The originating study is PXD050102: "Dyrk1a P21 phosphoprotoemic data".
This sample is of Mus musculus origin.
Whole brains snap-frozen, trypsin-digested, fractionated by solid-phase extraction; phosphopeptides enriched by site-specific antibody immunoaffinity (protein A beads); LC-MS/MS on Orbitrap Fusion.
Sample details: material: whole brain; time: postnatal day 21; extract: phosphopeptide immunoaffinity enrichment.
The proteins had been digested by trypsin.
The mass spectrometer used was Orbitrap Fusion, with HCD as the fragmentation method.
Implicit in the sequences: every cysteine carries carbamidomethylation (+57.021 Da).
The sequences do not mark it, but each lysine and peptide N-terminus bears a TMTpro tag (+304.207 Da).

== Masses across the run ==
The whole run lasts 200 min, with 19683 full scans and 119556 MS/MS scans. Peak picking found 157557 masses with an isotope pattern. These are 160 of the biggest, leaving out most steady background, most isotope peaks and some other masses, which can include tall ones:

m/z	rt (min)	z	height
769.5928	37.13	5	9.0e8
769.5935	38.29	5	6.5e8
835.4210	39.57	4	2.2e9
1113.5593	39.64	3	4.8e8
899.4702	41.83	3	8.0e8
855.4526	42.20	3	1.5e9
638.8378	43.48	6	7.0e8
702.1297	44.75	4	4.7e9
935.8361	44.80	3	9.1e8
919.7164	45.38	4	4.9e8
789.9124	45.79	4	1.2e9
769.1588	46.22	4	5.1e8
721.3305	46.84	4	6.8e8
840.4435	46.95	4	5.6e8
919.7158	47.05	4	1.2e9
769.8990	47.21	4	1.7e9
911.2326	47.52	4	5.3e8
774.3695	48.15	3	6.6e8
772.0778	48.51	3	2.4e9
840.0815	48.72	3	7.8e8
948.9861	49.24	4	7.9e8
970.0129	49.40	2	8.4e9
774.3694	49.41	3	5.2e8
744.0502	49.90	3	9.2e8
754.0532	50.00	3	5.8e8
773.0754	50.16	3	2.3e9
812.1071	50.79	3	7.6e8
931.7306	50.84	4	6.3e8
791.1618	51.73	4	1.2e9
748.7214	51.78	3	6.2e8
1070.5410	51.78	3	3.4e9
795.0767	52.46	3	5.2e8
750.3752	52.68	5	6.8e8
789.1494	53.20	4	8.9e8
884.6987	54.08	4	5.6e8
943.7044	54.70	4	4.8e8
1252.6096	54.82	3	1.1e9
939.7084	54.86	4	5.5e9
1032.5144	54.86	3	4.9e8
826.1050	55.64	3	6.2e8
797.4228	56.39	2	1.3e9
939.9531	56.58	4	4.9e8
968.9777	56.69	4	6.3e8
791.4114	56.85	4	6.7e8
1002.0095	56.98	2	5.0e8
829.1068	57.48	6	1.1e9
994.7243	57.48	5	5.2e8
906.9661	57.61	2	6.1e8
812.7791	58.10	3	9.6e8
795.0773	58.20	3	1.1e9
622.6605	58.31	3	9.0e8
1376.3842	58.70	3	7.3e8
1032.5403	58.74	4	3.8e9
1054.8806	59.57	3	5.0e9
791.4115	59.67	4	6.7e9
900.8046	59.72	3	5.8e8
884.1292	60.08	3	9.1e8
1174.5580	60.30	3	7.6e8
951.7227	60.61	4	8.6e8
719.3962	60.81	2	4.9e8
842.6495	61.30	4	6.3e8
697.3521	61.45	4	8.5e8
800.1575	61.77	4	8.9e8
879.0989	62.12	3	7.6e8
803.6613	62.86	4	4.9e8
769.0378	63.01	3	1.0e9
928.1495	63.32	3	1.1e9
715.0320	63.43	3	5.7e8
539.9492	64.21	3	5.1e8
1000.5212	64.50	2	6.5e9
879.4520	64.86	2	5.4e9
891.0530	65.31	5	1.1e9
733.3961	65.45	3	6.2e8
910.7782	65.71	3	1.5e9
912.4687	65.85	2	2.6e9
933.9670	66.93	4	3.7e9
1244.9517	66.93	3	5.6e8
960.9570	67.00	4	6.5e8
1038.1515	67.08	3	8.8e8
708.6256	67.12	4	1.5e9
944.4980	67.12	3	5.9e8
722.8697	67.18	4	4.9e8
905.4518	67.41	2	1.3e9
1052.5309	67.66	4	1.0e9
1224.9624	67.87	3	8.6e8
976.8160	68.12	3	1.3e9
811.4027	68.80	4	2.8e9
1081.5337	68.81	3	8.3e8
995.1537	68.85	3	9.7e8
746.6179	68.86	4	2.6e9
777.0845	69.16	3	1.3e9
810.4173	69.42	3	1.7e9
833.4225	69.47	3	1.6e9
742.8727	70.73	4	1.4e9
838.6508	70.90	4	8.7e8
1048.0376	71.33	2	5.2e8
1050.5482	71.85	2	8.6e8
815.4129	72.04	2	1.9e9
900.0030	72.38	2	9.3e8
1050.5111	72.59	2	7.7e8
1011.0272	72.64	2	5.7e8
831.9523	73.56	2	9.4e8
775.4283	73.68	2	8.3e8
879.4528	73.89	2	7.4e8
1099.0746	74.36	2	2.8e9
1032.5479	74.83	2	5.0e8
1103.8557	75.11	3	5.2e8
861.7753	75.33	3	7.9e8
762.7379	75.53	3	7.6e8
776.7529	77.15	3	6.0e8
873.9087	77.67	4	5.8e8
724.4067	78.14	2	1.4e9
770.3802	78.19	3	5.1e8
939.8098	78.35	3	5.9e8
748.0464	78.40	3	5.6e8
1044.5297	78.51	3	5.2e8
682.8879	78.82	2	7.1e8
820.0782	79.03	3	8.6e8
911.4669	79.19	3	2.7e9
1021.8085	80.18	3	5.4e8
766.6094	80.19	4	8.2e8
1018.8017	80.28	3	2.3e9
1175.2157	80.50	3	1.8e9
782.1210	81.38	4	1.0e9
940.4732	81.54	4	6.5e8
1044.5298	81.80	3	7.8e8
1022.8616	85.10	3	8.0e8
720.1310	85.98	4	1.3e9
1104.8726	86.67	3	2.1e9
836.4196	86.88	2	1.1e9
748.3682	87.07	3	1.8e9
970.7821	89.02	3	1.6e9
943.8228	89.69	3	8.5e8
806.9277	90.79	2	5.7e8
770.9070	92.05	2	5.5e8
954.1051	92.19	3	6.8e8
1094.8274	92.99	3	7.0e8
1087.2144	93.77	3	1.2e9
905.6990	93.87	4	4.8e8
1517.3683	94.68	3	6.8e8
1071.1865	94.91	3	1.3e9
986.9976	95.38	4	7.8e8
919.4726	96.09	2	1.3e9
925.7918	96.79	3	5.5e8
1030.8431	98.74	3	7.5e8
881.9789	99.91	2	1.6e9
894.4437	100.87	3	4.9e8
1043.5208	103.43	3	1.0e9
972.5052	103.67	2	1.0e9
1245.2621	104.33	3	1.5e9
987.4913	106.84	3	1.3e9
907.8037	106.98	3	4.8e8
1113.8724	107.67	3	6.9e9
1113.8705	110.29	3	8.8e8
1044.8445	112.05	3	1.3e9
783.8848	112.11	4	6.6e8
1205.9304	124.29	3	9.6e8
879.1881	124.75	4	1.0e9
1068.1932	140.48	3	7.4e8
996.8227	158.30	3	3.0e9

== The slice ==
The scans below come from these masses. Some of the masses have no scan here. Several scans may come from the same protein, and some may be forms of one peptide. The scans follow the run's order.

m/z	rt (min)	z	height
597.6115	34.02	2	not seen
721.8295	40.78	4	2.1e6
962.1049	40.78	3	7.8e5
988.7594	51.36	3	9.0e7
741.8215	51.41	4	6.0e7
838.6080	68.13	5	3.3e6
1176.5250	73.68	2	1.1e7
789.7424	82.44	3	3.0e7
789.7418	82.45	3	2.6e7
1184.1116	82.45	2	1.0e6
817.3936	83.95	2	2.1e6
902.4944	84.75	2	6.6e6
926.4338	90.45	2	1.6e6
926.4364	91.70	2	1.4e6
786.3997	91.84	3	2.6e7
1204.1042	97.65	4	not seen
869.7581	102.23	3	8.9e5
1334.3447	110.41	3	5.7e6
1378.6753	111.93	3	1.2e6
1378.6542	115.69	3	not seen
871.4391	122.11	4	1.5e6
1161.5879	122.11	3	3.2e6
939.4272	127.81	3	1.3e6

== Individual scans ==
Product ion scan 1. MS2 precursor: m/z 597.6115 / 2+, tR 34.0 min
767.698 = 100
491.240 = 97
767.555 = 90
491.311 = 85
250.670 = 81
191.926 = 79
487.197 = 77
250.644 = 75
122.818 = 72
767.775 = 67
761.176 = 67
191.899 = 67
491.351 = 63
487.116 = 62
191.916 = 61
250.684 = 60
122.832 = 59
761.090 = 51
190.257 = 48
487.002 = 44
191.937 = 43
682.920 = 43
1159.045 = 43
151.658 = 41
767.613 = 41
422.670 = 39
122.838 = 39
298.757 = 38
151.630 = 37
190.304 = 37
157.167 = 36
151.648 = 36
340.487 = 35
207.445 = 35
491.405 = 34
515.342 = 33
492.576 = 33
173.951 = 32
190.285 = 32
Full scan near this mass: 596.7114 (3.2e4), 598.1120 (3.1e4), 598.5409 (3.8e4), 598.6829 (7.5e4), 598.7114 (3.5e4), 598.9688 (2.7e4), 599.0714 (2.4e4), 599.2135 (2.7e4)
Peptide matches: no peptide assigned

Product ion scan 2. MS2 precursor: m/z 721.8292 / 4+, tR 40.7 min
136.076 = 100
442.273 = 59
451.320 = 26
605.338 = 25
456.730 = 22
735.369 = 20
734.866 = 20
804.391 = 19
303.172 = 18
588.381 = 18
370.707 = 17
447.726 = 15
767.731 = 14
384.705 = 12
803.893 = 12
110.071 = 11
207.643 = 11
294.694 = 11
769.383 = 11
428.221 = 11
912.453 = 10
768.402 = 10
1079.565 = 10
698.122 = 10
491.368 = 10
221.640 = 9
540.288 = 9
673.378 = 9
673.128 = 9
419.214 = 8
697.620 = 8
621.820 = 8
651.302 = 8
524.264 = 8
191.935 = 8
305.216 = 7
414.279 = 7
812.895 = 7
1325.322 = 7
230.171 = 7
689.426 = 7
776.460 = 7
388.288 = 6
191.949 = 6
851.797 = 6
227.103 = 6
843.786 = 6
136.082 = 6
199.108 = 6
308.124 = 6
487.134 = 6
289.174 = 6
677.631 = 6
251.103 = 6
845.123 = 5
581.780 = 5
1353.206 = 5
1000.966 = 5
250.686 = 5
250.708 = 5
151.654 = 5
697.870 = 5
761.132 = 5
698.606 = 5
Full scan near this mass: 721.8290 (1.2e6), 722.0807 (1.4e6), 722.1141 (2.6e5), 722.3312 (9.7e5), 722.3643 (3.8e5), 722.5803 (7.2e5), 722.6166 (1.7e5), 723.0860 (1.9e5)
Peptide matches:
  HYYSGYSSS[Phospho]PEYSSESTHK, fairly high, 95%
  HYYSGYSS[Phospho]SPEYSSESTHK, very low, 5%
The fragments leave the site open.
Source protein: Protein phosphatase 1 regulatory subunit 29 (Elfn2, Q68FM6)
Identified fragments, taking the likeliest candidate: 451.320 is y1 +K; 588.381 is y2 +H; 294.694 is y2++; 689.426 is y3 +T; 776.460 is y4 +S; 1079.565 is y7 +SSE; 540.288 is y7++; 621.820 is y8++ +Y; 734.866 is y10++ +PE; 442.273 is b1 +H; 221.640 is b1++; 605.338 is b2 +Y; 303.172 is b2++; 768.402 is b3 +Y; 384.705 is b3++; 428.221 is b4++ +S; 912.453 is b5 +G; 456.730 is b5++; 581.780 is b7++ +YS; 769.383 is y11-H3PO4++; 812.895 is y12-H3PO4++; 419.214 is b4-H2O++; 447.726 is b5-H2O++; 414.279 is a1; 199.108 is int. PE-CO; 227.103 is int. PE; 251.103 is int. YS; 308.124 is int. YSG; 110.071 is Imm-H; 136.076 is Imm-Y; 305.216 is intact tag; 735.369 is y10++ isotope

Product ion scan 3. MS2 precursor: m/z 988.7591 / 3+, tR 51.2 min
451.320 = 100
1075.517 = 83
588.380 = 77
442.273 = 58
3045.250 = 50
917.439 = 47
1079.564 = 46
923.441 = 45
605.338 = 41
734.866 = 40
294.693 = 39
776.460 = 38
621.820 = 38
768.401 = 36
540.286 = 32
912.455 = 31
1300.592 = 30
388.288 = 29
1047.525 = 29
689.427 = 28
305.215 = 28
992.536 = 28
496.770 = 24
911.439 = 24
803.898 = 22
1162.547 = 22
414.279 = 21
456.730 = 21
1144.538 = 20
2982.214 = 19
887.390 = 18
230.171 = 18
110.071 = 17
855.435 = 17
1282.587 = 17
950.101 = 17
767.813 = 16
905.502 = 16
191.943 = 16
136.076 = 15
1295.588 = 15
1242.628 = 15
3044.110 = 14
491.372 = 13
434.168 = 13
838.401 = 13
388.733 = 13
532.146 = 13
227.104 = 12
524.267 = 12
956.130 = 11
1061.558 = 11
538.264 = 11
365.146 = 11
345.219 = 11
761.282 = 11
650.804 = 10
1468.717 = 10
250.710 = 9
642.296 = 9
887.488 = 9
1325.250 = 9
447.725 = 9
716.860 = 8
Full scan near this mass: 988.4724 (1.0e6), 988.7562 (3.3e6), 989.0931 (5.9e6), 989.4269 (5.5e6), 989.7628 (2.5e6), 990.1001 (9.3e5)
Relative to scan 2, the neutral mass is about 79.97 Da heavier. Shared peaks include scan 2's y2, y2++, y3, y4, y7, y7++, y8++ and y10++.
Peptide matches:
  HYYSGYSS[Phospho]S[Phospho]PEYSSESTHK, fairly high, 95%
Source protein: Protein phosphatase 1 regulatory subunit 29 (Elfn2, Q68FM6)
Identified fragments: 451.320 is y1 +K; 588.380 is y2 +H; 294.693 is y2++; 689.427 is y3 +T; 345.219 is y3++; 776.460 is y4 +S; 388.733 is y4++; 905.502 is y5 +E; 992.536 is y6 +S; 496.770 is y6++; 1079.564 is y7 +S; 540.286 is y7++; 1242.628 is y8 +Y; 621.820 is y8++; 1468.717 is y10 +PE; 734.866 is y10++; 442.273 is b1 +H; 605.338 is b2 +Y; 768.401 is b3 +Y; 855.435 is b4 +S; 912.455 is b5 +G; 456.730 is b5++; 1075.517 is b6 +Y; 538.264 is b6++; 1162.547 is b7 +S; 887.488 is y5-H2O; 1061.558 is y7-H2O; 447.725 is b5-H2O++; 1144.538 is b7-H2O; 414.279 is a1; 1047.525 is a6; 227.104 is int. PE; 110.071 is Imm-H; 136.076 is Imm-Y; 305.215 is intact tag

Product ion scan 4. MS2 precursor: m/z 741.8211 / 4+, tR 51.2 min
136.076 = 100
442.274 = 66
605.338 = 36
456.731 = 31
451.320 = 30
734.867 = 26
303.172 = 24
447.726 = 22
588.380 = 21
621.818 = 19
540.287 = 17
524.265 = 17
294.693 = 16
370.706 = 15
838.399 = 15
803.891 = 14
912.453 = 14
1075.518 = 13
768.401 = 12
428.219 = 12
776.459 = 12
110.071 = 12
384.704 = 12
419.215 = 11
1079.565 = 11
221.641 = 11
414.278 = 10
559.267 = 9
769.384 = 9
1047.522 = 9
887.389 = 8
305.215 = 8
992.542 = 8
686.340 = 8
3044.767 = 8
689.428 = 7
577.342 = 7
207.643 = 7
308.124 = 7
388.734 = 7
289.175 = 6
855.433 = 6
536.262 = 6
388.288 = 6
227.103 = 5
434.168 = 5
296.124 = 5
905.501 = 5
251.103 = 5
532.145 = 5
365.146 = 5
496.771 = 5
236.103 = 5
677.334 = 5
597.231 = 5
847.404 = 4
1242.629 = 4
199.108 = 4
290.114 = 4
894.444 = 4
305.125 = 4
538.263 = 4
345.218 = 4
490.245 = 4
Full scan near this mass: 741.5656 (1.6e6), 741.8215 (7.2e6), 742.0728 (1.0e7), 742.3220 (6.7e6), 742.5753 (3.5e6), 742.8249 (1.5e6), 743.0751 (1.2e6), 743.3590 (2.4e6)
Same neutral mass as scan 3, at another charge and at about the same time. Shared peaks include that scan's y5, y6, y6++, y7, y7++, y8, y8++ and y10++.
Peptide matches:
  HYYSGYSS[Phospho]S[Phospho]PEYSSESTHK, medium, 65%
  HYYSGYS[Phospho]SS[Phospho]PEYSSESTHK, very low, 30%
The fragments leave the site open.
Source protein: Protein phosphatase 1 regulatory subunit 29 (Elfn2, Q68FM6)
Identified fragments, taking the likeliest candidate: 451.320 is y1 +K; 588.380 is y2 +H; 294.693 is y2++; 689.428 is y3 +T; 345.218 is y3++; 776.459 is y4 +S; 388.734 is y4++; 905.501 is y5 +E; 992.542 is y6 +S; 496.771 is y6++; 1079.565 is y7 +S; 540.287 is y7++; 1242.629 is y8 +Y; 621.818 is y8++; 686.340 is y9++ +E; 734.867 is y10++ +P; 490.245 is y10+++; 442.274 is b1 +H; 221.641 is b1++; 605.338 is b2 +Y; 303.172 is b2++; 768.401 is b3 +Y; 384.704 is b3++; 855.433 is b4 +S; 428.219 is b4++; 912.453 is b5 +G; 456.731 is b5++; 1075.518 is b6 +Y; 538.263 is b6++; 677.334 is y9-H2O++; 769.384 is y11-H3PO4++; 419.215 is b4-H2O++; 894.444 is b5-H2O; 447.726 is b5-H2O++; 414.278 is a1; 577.342 is a2; 1047.522 is a6; 199.108 is int. PE-CO; 227.103 is int. PE; 251.103 is int. YS; 290.114 is int. YSG-H2O; 308.124 is int. YSG; 110.071 is Imm-H; 136.076 is Imm-Y; 305.215 is intact tag

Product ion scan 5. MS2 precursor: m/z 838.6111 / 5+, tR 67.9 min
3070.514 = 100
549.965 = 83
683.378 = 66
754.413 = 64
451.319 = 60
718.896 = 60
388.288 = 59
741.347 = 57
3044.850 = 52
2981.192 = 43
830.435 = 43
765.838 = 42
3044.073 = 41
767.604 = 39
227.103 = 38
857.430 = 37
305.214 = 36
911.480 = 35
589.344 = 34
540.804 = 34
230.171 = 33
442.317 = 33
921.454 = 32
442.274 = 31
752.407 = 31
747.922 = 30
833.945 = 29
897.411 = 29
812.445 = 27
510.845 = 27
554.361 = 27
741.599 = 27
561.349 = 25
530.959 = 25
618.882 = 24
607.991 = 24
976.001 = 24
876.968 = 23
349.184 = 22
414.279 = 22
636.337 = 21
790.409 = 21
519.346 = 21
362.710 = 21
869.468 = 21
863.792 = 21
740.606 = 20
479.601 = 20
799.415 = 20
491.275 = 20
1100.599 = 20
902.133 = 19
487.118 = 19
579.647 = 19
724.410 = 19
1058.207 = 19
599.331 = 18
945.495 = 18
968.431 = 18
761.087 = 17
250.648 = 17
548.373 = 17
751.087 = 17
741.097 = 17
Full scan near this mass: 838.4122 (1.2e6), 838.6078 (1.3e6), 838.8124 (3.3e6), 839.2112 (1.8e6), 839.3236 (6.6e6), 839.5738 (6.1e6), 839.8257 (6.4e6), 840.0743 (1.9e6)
Peptide matches: not identified

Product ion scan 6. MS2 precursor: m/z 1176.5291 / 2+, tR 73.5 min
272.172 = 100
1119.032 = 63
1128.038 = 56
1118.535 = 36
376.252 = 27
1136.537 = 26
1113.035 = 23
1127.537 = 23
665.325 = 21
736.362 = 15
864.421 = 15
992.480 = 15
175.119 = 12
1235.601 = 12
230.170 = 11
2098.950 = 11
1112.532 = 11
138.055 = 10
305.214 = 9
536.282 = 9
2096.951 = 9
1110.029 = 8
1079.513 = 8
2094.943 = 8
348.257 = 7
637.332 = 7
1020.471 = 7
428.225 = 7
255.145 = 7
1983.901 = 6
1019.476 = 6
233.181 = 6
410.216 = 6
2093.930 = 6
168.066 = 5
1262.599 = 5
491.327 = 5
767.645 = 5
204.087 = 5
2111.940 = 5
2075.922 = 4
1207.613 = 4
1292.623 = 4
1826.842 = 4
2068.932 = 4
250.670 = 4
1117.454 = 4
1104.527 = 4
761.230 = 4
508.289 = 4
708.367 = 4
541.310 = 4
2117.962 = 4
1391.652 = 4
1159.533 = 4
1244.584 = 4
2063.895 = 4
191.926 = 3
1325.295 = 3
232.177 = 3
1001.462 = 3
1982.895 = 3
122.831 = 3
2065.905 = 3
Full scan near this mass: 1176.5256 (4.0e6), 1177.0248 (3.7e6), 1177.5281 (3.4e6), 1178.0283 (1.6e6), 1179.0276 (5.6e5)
Peptide matches:
  ACEAQQSGVGFCNLSS[Phospho]PR, fairly high, 95%
Source protein: Transporter (Slc6a5, B2RXV9)
Identified fragments: 175.119 is y1 +R; 272.172 is y2 +P; 1117.454 is y9; 376.252 is b1 +A; 536.282 is b2 +C; 665.325 is b3 +E; 736.362 is b4 +A; 864.421 is b5 +Q; 992.480 is b6 +Q; 1079.513 is b7 +S; 1136.537 is b8 +G; 1235.601 is b9 +V; 1292.623 is b10 +G; 1826.842 is b14; 255.145 is y2-NH3; 428.225 is y4-H3PO4; 541.310 is y5-H3PO4; 1019.476 is y9-H3PO4; 1262.599 is y12-H3PO4; 1982.895 is b16-H3PO4; 348.257 is a1; 508.289 is a2; 637.332 is a3; 708.367 is a4; 1207.613 is a9; 1127.537 is parent-H3PO4++; 305.214 is intact tag; 1020.471 is y9-H3PO4 isotope; 1128.038 is parent-H3PO4++ isotope; 1983.901 is b16-H3PO4 isotope

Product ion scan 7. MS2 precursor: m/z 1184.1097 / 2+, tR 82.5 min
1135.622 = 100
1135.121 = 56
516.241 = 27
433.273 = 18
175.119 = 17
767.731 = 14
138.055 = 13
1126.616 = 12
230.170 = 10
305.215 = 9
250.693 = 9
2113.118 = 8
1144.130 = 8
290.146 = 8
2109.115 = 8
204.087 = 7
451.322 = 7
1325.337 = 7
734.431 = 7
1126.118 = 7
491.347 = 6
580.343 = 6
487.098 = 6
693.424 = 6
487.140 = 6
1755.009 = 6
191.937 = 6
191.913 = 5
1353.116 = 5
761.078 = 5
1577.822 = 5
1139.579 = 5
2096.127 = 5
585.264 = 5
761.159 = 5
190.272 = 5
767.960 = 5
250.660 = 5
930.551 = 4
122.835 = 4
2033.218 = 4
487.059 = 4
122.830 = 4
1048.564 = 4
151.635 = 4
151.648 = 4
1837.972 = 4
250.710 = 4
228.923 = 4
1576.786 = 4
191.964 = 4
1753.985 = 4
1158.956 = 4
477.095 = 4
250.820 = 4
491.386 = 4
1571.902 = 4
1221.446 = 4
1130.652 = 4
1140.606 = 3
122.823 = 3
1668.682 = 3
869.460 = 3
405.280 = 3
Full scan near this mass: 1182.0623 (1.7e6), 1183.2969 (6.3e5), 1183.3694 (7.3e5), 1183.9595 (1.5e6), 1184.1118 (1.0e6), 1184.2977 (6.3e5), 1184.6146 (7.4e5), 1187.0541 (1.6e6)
Peptide matches:
  QFLSETEKLS[Phospho]PEDR, high, 99%
Source protein: Ubiquitin carboxyl-terminal hydrolase isozyme L1 (Uchl1, Q9R0P9)
Identified fragments: 175.119 is y1 +R; 290.146 is y2 +D; 516.241 is y4 +PE; 433.273 is b1 +Q; 580.343 is b2 +F; 693.424 is b3 +L; 1139.579 is b7; 1571.902 is b8 +K; 585.264 is y5-H3PO4; 1130.652 is y7-H3PO4; 1753.985 is b10-H3PO4; 405.280 is a1; 1135.121 is parent-H3PO4++; 305.215 is intact tag; 1135.622 is parent-H3PO4++ isotope

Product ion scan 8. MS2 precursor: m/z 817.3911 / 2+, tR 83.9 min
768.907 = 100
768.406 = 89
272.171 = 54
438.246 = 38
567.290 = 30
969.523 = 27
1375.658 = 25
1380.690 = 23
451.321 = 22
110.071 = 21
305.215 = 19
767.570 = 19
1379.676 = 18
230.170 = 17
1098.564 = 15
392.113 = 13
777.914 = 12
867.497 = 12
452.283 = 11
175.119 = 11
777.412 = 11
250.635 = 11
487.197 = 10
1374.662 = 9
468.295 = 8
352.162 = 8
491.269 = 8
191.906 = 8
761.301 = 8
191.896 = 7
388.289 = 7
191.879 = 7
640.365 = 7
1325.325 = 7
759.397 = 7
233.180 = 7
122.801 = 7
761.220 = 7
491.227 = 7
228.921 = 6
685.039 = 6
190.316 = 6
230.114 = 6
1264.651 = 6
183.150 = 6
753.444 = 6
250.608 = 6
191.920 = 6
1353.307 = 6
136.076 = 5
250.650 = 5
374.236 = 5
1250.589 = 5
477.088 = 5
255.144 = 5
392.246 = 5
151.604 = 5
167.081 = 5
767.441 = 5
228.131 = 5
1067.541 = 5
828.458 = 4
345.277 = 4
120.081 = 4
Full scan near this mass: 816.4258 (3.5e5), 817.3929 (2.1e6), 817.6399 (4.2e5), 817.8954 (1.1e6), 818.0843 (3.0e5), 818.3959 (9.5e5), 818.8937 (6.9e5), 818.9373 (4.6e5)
Peptide matches:
  FSTLTDEPS[Phospho]PR, high, 99%
Source protein: GTPase-activating protein and VPS9 domain-containing protein 1 (Gapvd1, Q6PAR5)
Identified fragments: 175.119 is y1 +R; 272.171 is y2 +P; 452.283 is b1 +F; 640.365 is b3 +ST; 753.444 is b4 +L; 969.523 is b6 +TD; 1098.564 is b7 +E; 255.144 is y2-NH3; 438.246 is y4-H3PO4; 567.290 is y5-H3PO4; 768.406 is parent-H3PO4++; 120.081 is Imm-F; 305.215 is intact tag; 768.907 is parent-H3PO4++ isotope

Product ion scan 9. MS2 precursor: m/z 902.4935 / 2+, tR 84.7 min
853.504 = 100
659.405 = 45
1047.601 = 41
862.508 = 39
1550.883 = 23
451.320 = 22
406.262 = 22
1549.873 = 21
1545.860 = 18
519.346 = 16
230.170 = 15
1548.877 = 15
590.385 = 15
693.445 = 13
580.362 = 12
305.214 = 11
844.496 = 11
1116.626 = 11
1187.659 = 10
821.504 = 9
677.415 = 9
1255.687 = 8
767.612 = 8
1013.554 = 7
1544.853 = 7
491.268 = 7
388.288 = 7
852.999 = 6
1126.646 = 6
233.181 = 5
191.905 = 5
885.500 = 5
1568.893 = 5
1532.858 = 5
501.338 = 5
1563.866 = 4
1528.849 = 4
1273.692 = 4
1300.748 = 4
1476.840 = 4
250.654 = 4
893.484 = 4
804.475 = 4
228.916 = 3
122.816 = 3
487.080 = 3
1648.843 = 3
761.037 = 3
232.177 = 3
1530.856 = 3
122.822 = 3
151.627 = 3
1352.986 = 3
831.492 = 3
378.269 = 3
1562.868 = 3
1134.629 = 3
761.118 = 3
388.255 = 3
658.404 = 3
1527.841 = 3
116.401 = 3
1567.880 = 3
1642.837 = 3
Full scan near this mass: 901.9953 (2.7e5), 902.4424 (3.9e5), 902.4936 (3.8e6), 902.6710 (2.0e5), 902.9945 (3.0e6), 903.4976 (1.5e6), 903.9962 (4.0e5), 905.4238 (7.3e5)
Peptide matches:
  TLAS[Phospho]PEQLEK, high, 99%
Source protein: Isoform 3 of TSC22 domain family protein 3 (Tsc22d3, Q9Z2S7-3) (or a close relative)
Identified fragments: 451.320 is y1 +K; 580.362 is y2 +E; 693.445 is y3 +L; 821.504 is y4 +Q; 1047.601 is y6 +PE; 406.262 is b1 +T; 519.346 is b2 +L; 590.385 is b3 +A; 804.475 is y4-NH3; 1116.626 is y7-H3PO4; 1187.659 is y8-H3PO4; 1300.748 is y9-H3PO4; 501.338 is b2-H2O; 659.405 is b4-H3PO4; 885.500 is b6-H3PO4; 1013.554 is b7-H3PO4; 1126.646 is b8-H3PO4; 1255.687 is b9-H3PO4; 378.269 is a1; 853.504 is parent-H3PO4++; 893.484 is parent-H2O++; 305.214 is intact tag

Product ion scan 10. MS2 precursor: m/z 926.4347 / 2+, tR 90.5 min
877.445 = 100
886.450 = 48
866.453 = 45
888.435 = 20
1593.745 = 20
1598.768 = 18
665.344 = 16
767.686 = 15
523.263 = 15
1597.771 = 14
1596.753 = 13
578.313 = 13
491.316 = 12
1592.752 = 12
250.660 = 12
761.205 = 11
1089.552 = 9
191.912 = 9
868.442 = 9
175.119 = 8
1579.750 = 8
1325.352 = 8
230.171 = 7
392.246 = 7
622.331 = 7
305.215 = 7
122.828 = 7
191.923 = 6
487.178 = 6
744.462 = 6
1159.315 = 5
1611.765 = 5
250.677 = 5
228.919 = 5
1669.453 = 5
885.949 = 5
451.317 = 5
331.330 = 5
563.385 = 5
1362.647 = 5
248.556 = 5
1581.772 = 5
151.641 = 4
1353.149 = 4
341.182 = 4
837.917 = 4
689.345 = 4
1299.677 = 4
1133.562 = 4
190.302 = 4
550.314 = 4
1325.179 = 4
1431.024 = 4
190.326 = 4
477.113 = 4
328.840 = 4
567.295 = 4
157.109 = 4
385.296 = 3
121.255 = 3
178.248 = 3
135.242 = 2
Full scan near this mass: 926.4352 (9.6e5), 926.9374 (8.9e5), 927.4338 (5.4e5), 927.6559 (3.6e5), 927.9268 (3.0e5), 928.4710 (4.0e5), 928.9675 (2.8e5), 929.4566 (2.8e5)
Peptide matches:
  SGESPGS[Phospho]PFVSNFR, high, 99%
Source protein: Isoform 3 of TSC22 domain family protein 3 (Tsc22d3, Q9Z2S7-3) (or a close relative)
Identified fragments: 175.119 is y1 +R; 523.263 is y4 +SNF; 622.331 is y5 +V; 866.453 is y7 +PF; 392.246 is b1 +S; 578.313 is b3 +GE; 665.344 is b4 +S; 157.109 is y1-H2O; 1089.552 is y10-H3PO4; 1362.647 is y13-H3PO4; 888.435 is b7-H3PO4; 550.314 is a3; 877.445 is parent-H3PO4++; 305.215 is intact tag

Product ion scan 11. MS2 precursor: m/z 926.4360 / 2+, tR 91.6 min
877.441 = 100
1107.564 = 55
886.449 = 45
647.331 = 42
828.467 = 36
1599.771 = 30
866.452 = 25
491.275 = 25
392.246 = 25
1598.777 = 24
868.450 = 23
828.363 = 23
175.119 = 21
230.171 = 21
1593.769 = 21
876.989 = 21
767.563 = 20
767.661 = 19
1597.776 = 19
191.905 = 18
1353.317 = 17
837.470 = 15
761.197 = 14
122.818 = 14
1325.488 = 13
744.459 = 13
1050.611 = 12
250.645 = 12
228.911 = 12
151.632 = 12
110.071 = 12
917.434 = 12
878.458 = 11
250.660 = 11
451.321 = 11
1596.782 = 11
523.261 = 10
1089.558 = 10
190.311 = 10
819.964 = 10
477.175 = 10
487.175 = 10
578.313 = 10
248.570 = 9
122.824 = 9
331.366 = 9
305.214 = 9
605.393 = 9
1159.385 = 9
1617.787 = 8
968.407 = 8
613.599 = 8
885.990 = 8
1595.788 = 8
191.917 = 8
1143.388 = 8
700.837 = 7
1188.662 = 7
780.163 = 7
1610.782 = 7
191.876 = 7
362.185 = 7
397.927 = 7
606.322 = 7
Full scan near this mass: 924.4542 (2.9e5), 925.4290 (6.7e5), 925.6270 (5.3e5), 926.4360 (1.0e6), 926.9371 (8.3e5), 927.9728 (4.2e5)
The same precursor as scan 10. A modification may sit on another residue here, which would move the fragments between the two sites. The peaks in common include that scan's b1, b3, y1, y4 and y7.
Peptide matches:
  SGES[Phospho]PGSPFVSNFR, fairly high, 90%
Source protein: Isoform 3 of TSC22 domain family protein 3 (Tsc22d3, Q9Z2S7-3) (or a close relative)
Identified fragments: 175.119 is y1 +R; 523.261 is y4 +SNF; 866.452 is y7 +PFV; 1107.564 is y10 +PGS; 392.246 is b1 +S; 578.313 is b3 +GE; 1089.558 is y10-H2O; 647.331 is b4-H3PO4; 968.407 is b7-H2O; 877.441 is parent-H3PO4++; 917.434 is parent-H2O++; 305.214 is intact tag

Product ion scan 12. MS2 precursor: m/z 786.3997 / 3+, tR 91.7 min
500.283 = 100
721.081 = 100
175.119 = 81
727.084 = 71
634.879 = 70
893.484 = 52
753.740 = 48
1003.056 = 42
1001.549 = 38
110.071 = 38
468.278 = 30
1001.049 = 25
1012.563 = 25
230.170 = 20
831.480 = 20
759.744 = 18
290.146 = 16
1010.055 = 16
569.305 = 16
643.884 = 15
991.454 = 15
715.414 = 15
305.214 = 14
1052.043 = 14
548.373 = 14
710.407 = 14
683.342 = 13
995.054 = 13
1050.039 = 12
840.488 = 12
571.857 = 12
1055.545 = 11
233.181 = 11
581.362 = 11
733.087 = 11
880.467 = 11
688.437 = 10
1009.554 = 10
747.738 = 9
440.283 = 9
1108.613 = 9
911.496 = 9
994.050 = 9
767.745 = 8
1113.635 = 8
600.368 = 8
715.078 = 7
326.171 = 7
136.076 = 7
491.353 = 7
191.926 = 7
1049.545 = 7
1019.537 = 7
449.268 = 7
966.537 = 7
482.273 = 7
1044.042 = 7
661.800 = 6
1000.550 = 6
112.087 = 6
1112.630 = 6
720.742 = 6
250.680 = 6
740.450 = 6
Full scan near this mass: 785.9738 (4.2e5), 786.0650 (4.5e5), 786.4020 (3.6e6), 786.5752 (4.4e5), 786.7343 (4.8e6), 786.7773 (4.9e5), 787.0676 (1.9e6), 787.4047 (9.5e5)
Peptide matches:
  YIEKGS[Phospho]PLNS[Phospho]PLDR, high, 99%
Source protein: Protein phosphatase 1 regulatory subunit 29 (Elfn2, Q68FM6)
Identified fragments: 175.119 is y1 +R; 290.146 is y2 +D; 500.283 is y4 +PL; 991.454 is y8; 468.278 is b1 +Y; 581.362 is b2 +I; 710.407 is b3 +E; 571.857 is b4++ +K; 600.368 is b5++ +G; 482.273 is y4-H2O; 569.305 is y5-H3PO4; 683.342 is y6-H3PO4; 893.484 is y8-H3PO4; 634.879 is b6-H3PO4++; 880.467 is b10-H3PO4++; 440.283 is a1; 753.740 is parent-H3PO4+++; 326.171 is int. PLD; 112.087 is Imm-R-NH3; 136.076 is Imm-Y; 305.214 is intact tag

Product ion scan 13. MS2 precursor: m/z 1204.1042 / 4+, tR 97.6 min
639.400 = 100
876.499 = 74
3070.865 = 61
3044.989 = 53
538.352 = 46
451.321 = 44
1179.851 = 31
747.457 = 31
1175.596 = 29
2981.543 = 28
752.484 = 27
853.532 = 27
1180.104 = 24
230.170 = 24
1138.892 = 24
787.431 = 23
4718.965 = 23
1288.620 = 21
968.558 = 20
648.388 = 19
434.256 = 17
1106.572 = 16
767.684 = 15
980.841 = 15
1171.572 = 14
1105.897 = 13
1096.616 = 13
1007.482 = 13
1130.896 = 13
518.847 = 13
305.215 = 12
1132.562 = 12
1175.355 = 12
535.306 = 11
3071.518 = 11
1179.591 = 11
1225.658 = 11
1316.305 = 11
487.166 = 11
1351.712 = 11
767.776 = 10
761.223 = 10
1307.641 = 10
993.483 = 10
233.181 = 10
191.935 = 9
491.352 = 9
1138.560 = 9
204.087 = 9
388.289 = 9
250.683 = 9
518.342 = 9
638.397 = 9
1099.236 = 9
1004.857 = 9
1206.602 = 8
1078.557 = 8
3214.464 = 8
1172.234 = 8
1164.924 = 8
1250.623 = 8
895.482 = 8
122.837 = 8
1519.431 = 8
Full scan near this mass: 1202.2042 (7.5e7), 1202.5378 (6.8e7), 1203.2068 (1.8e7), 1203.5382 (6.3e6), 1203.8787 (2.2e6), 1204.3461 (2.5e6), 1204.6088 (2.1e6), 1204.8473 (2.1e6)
Peptide matches:
  ETLVEPGS[Phospho]FSQQN[Deamidated]GDHPKPALDTGYETEQDTITSK, low, 40%
  ETLVEPGS[Phospho]FSQQNGDHPKPALDTGYETEQDTITSK with an M+1 precursor, very low, 15%
  ETLVEPGSFSQQNGDHPKPALDT[Phospho]GYETEQDTITSK with an M+1 precursor, very low, 5%
  ETLVEPGSFSQQNGDHPKPALDTGY[Phospho]ETEQDTITSK with an M+1 precursor, very low, 5%
Source protein: Semaphorin-4D (Sema4d, O09126), if the peptide is right
Identified fragments, taking the likeliest candidate: 451.321 is y1 +K; 538.352 is y2 +S; 639.400 is y3 +T; 752.484 is y4 +I; 853.532 is y5 +T; 968.558 is y6 +D; 1096.616 is y7 +Q; 1225.658 is y8 +E; 1351.712 is y19++; 434.256 is b1 +E; 535.306 is b2 +T; 648.388 is b3 +L; 747.457 is b4 +V; 876.499 is b5 +E; 1007.482 is b16-H3PO4++; 1179.591 is parent-H3PO4++++; 305.215 is intact tag; 1179.851 is parent-H3PO4++++ isotope; 1180.104 is parent-H3PO4++++ 2nd isotope

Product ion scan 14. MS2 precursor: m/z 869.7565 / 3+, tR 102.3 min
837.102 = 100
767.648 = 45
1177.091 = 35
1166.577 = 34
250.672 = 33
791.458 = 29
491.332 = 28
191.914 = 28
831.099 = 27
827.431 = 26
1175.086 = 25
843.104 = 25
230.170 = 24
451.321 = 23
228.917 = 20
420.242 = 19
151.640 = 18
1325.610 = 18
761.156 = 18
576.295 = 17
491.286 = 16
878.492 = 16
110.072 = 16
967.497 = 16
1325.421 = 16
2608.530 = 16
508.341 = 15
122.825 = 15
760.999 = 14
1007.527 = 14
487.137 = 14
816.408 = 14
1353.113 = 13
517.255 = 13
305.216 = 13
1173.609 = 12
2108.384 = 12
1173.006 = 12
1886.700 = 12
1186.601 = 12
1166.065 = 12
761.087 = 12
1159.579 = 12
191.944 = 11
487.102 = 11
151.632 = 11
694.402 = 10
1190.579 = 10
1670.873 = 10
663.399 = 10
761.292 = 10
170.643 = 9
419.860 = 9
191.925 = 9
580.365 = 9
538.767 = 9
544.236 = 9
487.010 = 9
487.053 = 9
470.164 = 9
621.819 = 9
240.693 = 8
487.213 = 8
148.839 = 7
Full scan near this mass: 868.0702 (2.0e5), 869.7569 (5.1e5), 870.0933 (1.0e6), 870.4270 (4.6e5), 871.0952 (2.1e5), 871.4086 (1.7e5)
Peptide matches:
  DSS[Phospho]WRDLLGGEESPGEGK, medium, 80%
  DS[Phospho]SWRDLLGGEESPGEGK, very low, 20%
The fragments leave the site open.
Source protein: Cerebellar degeneration-related protein 2-like (Cdr2l, A2A6T1)
Identified fragments, taking the likeliest candidate: 451.321 is y1 +K; 508.341 is y2 +G; 694.402 is y4 +GE; 791.458 is y5 +P; 878.492 is y6 +S; 1007.527 is y7 +E; 967.497 is y15++; 420.242 is b1 +D; 576.295 is b3-H3PO4; 517.255 is b6-H3PO4++; 816.408 is b12-H3PO4++; 837.102 is parent-H3PO4+++; 305.216 is intact tag

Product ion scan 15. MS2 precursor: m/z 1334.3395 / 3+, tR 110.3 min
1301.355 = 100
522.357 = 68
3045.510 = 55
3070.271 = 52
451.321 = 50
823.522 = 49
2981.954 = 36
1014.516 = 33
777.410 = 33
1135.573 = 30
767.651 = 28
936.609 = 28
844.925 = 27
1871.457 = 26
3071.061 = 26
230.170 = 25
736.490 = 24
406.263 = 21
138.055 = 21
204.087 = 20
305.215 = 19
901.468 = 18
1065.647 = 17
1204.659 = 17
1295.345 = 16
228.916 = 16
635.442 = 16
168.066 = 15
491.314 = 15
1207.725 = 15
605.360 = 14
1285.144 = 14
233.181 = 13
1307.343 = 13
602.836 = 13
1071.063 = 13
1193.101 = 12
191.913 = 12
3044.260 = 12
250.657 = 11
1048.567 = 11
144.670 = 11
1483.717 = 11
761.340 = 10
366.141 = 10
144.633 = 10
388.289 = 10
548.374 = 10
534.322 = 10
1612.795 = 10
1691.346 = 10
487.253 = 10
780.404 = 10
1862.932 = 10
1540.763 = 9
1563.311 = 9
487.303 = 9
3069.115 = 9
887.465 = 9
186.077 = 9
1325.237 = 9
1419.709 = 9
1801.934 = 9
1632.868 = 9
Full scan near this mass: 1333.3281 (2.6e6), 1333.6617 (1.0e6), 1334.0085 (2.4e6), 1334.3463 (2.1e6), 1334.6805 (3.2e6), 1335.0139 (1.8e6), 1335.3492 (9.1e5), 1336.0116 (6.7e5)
Peptide matches:
  TGAAGDSLARPEEELPEIENGQGS[Phospho]AAEISTIAK with an M+1 precursor, low, 50%
  TGAAGDSLARPEEELPEIEN[Deamidated]GQGS[Phospho]AAEISTIAK, low, 45%
  TGAAGDSLARPEEELPEIENGQ[Deamidated]GS[Phospho]AAEISTIAK, very low, 5%
Either deamidation, or the instrument picked a heavier isotope.
Source protein: Protein phosphatase 1 regulatory subunit 29 (Elfn2, Q68FM6)
Identified fragments, taking the likeliest candidate: 451.321 is y1 +K; 522.357 is y2 +A; 635.442 is y3 +I; 736.490 is y4 +T; 823.522 is y5 +S; 936.609 is y6 +I; 1065.647 is y7 +E; 1207.725 is y9 +AA; 406.263 is b1 +T; 534.322 is b3 +GA; 605.360 is b4 +A; 777.410 is b6 +GD; 1048.567 is b9 +SLA; 1204.659 is b10 +R; 602.836 is b10++; 780.404 is b13++ +PEE; 844.925 is b14++ +E; 1801.934 is b15 +L; 901.468 is b15++; 1014.516 is b17++ +PE; 1071.063 is b18++ +I; 1135.573 is b19++ +E; 1285.144 is b22++ +NGQ; 1563.311 is y27-H3PO4++; 1483.717 is b27-H3PO4++; 1301.355 is parent-H3PO4+++; 305.215 is intact tag

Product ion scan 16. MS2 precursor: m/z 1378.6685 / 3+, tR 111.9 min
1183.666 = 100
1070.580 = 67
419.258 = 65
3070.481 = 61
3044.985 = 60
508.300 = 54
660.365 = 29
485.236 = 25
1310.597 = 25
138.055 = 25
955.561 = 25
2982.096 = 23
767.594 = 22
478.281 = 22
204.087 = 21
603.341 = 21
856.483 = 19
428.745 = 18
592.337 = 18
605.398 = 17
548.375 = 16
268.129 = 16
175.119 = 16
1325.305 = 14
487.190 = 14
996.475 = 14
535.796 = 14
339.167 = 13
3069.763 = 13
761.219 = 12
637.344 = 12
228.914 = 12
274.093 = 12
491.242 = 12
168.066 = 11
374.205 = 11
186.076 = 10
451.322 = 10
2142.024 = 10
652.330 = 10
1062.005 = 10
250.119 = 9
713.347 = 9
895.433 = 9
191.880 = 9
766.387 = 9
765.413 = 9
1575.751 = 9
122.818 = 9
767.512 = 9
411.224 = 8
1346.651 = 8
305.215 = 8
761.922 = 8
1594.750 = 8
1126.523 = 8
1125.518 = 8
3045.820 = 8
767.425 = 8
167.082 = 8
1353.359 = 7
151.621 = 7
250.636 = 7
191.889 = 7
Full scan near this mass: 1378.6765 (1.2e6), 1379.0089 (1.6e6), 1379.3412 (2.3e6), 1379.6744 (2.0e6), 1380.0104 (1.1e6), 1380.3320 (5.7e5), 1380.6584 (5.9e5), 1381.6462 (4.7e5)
Peptide matches:
  NPSGPVVDLPSTAQVEPS[Phospho]VTYTSLGQETEEEPHVR, very low, 25%
  NPSGPVVDLPS[Phospho]TAQVEPSVTYTSLGQETEEEPHVR, very low, 20%
  NPSGPVVDLPSTAQVEPSVTYTS[Phospho]LGQETEEEPHVR, very low, 10%
  NPSGPVVDLPST[Phospho]AQVEPSVTYTSLGQETEEEPHVR, very low, 10%
The fragments leave the site open.
Source protein: Solute carrier family 35 member F1 (Slc35f1, Q8BGK5), if the peptide is right
Identified fragments, taking the likeliest candidate: 175.119 is y1 +R; 508.300 is y4 +PHV; 637.344 is y5 +E; 766.387 is y6 +E; 895.433 is y7 +E; 996.475 is y8 +T; 1125.518 is y9 +E; 1310.597 is y11 +GQ; 419.258 is b1 +N; 603.341 is b3 +PS; 660.365 is b4 +G; 856.483 is b6 +PV; 955.561 is b7 +V; 1070.580 is b8 +D; 1183.666 is b9 +L; 1594.750 is y14-NH3; 339.167 is int. PSGP; 411.224 is int. PVVD; 485.236 is int. PSTAQ; 305.215 is intact tag; 1126.523 is y9 isotope

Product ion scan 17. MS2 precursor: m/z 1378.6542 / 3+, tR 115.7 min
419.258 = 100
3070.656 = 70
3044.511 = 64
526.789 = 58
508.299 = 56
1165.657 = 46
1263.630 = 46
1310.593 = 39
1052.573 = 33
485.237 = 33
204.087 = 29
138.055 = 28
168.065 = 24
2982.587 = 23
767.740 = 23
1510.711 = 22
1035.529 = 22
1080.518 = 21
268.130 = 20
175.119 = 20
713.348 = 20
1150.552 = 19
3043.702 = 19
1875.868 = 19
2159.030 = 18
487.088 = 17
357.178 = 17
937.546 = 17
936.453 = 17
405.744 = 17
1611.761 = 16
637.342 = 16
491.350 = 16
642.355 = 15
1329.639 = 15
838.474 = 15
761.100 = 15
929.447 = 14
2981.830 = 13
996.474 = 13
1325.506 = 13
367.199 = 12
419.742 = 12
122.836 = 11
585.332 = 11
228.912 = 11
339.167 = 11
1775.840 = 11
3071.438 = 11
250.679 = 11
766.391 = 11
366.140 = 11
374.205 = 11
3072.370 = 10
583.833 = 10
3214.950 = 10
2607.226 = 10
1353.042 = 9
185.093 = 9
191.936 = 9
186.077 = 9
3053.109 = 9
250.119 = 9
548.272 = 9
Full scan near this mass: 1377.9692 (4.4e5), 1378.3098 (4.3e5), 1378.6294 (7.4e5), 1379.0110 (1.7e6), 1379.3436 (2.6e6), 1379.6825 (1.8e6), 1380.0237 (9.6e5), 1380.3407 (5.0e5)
Peptide matches:
  NPS[Phospho]GPVVDLPSTAQVEPSVTYTSLGQETEEEPHVR, fairly high, 90%
Source protein: Solute carrier family 35 member F1 (Slc35f1, Q8BGK5)
Identified fragments: 175.119 is y1 +R; 508.299 is y4 +PHV; 637.342 is y5 +E; 766.391 is y6 +E; 996.474 is y8 +TE; 1310.593 is y11 +GQE; 1510.711 is y13 +SL; 1611.761 is y14 +T; 1875.868 is y16 +TY; 2159.030 is y19 +PSV; 419.258 is b1 +N; 936.453 is b6; 1035.529 is b7 +V; 1150.552 is b8 +D; 1263.630 is b9 +L; 585.332 is b3-H3PO4; 642.355 is b4-H3PO4; 838.474 is b6-H3PO4; 937.546 is b7-H3PO4; 1052.573 is b8-H3PO4; 1165.657 is b9-H3PO4; 185.093 is int. PS; 339.167 is int. QVE-H2O; 357.178 is int. QVE; 485.237 is int. PSTAQ; 548.272 is int. PSVTY

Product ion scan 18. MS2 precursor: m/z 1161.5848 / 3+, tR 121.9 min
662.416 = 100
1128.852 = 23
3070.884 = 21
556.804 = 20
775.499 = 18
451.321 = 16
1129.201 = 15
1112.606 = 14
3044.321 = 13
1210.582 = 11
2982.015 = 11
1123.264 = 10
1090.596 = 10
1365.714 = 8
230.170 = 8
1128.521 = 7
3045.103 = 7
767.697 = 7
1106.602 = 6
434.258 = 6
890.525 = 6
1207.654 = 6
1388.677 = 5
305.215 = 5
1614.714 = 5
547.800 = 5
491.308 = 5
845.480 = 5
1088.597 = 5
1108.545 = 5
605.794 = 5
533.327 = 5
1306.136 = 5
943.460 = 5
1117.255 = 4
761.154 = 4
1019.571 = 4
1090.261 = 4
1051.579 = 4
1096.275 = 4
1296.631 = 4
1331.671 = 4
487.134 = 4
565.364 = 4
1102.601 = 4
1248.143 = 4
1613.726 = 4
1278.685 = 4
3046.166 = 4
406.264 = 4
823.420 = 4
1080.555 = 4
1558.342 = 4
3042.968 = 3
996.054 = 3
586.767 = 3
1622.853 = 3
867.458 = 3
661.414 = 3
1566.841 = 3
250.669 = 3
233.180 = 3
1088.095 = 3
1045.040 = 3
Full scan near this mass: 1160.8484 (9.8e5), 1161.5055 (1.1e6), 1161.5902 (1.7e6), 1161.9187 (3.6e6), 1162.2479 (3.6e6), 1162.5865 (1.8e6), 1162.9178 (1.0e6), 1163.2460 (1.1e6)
Peptide matches:
  EVS[Phospho]SRPST[Phospho]PGLSVVSGISATSEDIPNK, very low, 35%
  EVSS[Phospho]RPST[Phospho]PGLSVVSGISATSEDIPNK, very low, 25%
  EVS[Phospho]SRPS[Phospho]TPGLSVVSGISATSEDIPNK, very low, 20%
  EVSS[Phospho]RPS[Phospho]TPGLSVVSGISATSEDIPNK, very low, 15%
The fragments leave the site open.
Source protein: GTPase-activating protein and VPS9 domain-containing protein 1 (Gapvd1, Q6PAR5)
Identified fragments, taking the likeliest candidate: 451.321 is y1 +K; 565.364 is y2 +N; 662.416 is y3 +P; 775.499 is y4 +I; 890.525 is y5 +D; 1019.571 is y6 +E; 1106.602 is y7 +S; 1207.654 is y8 +T; 1278.685 is y9 +A; 1365.714 is y10 +S; 1622.853 is y13 +SGI; 1088.095 is y19++; 434.258 is b1 +E; 533.327 is b2 +V; 943.460 is b5 +S[Phospho]SR; 1088.597 is y7-H2O; 845.480 is b5-H3PO4; 1210.582 is b8-H3PO4; 605.794 is b8-H3PO4++; 406.264 is a1; 305.215 is intact tag

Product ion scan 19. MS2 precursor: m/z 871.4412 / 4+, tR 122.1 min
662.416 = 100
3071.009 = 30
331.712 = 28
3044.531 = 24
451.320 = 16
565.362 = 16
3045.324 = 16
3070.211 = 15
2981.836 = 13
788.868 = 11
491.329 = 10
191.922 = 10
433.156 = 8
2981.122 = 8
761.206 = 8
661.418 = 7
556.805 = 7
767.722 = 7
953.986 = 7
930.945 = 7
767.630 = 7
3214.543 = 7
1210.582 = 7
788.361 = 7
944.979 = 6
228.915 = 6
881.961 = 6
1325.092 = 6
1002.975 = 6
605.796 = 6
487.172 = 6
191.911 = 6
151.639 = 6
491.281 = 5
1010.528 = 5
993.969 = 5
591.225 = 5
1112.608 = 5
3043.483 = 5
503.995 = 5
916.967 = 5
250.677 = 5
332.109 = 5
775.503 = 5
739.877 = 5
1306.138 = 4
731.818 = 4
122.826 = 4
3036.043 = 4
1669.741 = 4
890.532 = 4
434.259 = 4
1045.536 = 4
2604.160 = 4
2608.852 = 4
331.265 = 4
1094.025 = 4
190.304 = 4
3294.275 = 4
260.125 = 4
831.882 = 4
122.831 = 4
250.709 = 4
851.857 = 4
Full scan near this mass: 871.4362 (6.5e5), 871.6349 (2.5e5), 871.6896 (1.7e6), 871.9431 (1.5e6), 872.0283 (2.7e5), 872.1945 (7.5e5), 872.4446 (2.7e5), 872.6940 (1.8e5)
Peptide matches:
  EVS[Phospho]SRPST[Phospho]PGLSVVSGISATSEDIPNK, very low, 25%
  EVSS[Phospho]RPST[Phospho]PGLSVVSGISATSEDIPNK, very low, 20%
  EVSSRPS[Phospho]T[Phospho]PGLSVVSGISATSEDIPNK, very low, 15%
  EVS[Phospho]SRPS[Phospho]TPGLSVVSGISATSEDIPNK, very low, 10%
The fragments leave the site open.
Source protein: GTPase-activating protein and VPS9 domain-containing protein 1 (Gapvd1, Q6PAR5), if the peptide is right
Identified fragments, taking the likeliest candidate: 451.320 is y1 +K; 565.362 is y2 +N; 662.416 is y3 +P; 331.712 is y3++; 775.503 is y4 +I; 890.532 is y5 +D; 434.259 is b1 +E; 731.818 is b10++; 788.361 is b11++ +L; 831.882 is b12++ +S; 930.945 is b14++ +VV; 1002.975 is b16++ +SG; 1210.582 is b8-H3PO4; 605.796 is b8-H3PO4++; 881.961 is b14-H3PO4++; 953.986 is b16-H3PO4++; 993.969 is b16-H2O++; 1010.528 is b17-H3PO4++; 1094.025 is b18-H2O++; 260.125 is int. SAT; 332.109 is int. SED; 433.156 is int. TSED; 788.868 is b11++ isotope

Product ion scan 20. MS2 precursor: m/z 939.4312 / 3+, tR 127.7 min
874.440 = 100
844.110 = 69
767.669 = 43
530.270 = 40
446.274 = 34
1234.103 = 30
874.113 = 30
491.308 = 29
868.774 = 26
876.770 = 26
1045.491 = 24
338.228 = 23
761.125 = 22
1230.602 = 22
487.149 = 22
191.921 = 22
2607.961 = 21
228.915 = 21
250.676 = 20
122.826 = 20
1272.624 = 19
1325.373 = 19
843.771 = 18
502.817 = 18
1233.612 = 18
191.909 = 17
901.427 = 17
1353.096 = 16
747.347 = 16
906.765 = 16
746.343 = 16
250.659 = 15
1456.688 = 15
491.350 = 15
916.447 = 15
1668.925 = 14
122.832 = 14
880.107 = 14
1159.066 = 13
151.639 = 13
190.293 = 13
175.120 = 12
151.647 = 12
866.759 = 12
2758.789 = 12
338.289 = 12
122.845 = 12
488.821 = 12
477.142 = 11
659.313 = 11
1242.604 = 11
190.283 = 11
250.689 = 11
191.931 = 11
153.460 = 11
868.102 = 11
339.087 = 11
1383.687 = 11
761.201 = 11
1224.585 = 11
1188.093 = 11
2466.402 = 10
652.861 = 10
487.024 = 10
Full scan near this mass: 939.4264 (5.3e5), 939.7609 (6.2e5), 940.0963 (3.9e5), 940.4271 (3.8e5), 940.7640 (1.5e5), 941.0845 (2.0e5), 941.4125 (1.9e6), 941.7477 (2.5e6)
Peptide matches:
  TLRFS[Phospho]LCS[Phospho]DNLEGISEGPSNR, fairly high, 95%
Source protein: GTPase-activating protein and VPS9 domain-containing protein 1 (Gapvd1, Q6PAR5)
Identified fragments: 175.120 is y1 +R; 530.270 is y5; 659.313 is y6 +E; 746.343 is y7 +S; 916.447 is y9 +GI; 1045.491 is y10 +E; 1272.624 is y12 +NL; 338.228 is b3++ +TLR; 446.274 is b5-H3PO4++; 502.817 is b6-H3PO4++; 491.350 is a2; 906.765 is parent-H3PO4+++

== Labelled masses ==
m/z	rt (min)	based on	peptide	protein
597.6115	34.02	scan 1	unassigned	-
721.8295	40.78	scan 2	HYYSGYSSS[Phospho]PEYSSESTHK (site uncertain)	Elfn2
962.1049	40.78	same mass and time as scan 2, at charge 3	HYYSGYSSS[Phospho]PEYSSESTHK (site uncertain)	Elfn2
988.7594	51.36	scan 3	HYYSGYSS[Phospho]S[Phospho]PEYSSESTHK	Elfn2
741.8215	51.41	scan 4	HYYSGYSS[Phospho]S[Phospho]PEYSSESTHK (site uncertain)	Elfn2
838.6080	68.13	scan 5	unassigned	-
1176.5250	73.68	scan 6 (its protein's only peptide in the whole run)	ACEAQQSGVGFCNLSS[Phospho]PR	Slc6a5 (rests on one peptide)
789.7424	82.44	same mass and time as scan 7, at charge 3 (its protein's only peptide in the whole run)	QFLSETEKLS[Phospho]PEDR	Uchl1 (rests on one peptide)
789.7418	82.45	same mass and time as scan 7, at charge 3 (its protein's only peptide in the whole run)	QFLSETEKLS[Phospho]PEDR	Uchl1 (rests on one peptide)
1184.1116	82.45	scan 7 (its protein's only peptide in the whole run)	QFLSETEKLS[Phospho]PEDR	Uchl1 (rests on one peptide)
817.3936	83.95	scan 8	FSTLTDEPS[Phospho]PR	Gapvd1
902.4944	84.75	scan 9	TLAS[Phospho]PEQLEK	Tsc22d3 (or a close relative)
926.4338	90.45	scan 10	SGESPGS[Phospho]PFVSNFR	Tsc22d3 (or a close relative)
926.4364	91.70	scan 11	SGES[Phospho]PGSPFVSNFR	Tsc22d3 (or a close relative)
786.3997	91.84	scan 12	YIEKGS[Phospho]PLNS[Phospho]PLDR	Elfn2
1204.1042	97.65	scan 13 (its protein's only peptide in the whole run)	ETLVEPGS[Phospho]FSQQN[Deamidated]GDHPKPALDTGYETEQDTITSK (only a guess)	Sema4d, if the peptide is right (rests on one peptide)
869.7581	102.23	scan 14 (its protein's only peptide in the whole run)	DSS[Phospho]WRDLLGGEESPGEGK (site uncertain)	Cdr2l (rests on one peptide)
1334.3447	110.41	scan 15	TGAAGDSLARPEEELPEIENGQGS[Phospho]AAEISTIAK with an M+1 precursor (uncertain)	Elfn2
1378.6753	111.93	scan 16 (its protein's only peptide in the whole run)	NPSGPVVDLPSTAQVEPS[Phospho]VTYTSLGQETEEEPHVR (only a guess)	Slc35f1, if the peptide is right (rests on one peptide)
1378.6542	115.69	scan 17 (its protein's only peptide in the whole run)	NPS[Phospho]GPVVDLPSTAQVEPSVTYTSLGQETEEEPHVR	Slc35f1 (rests on one peptide)
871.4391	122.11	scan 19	EVS[Phospho]SRPST[Phospho]PGLSVVSGISATSEDIPNK (only a guess)	Gapvd1, if the peptide is right
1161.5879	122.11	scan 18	EVS[Phospho]SRPST[Phospho]PGLSVVSGISATSEDIPNK (site uncertain)	Gapvd1
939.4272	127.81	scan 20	TLRFS[Phospho]LCS[Phospho]DNLEGISEGPSNR	Gapvd1

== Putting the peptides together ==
- Scans 2, 3, 4, 12 and 15: 3 peptides of Protein phosphatase 1 regulatory subunit 29 (Elfn2, Q68FM6). These scans cover residues 507-539, 666-679 and 753-771 of its 823 residues.
- Scans 8, 18 and 20: 3 peptides of GTPase-activating protein and VPS9 domain-containing protein 1 (Gapvd1, Q6PAR5). These scans cover residues 562-582, 755-781 and 1009-1019 of its 1458 residues. Scan 19 may belong here too.
- Scans 9, 10 and 11: 2 peptides of Isoform 3 of TSC22 domain family protein 3 (Tsc22d3, Q9Z2S7-3). These scans cover residues 34-47 and 163-172 of its 201 residues. Each could also come from a close relative.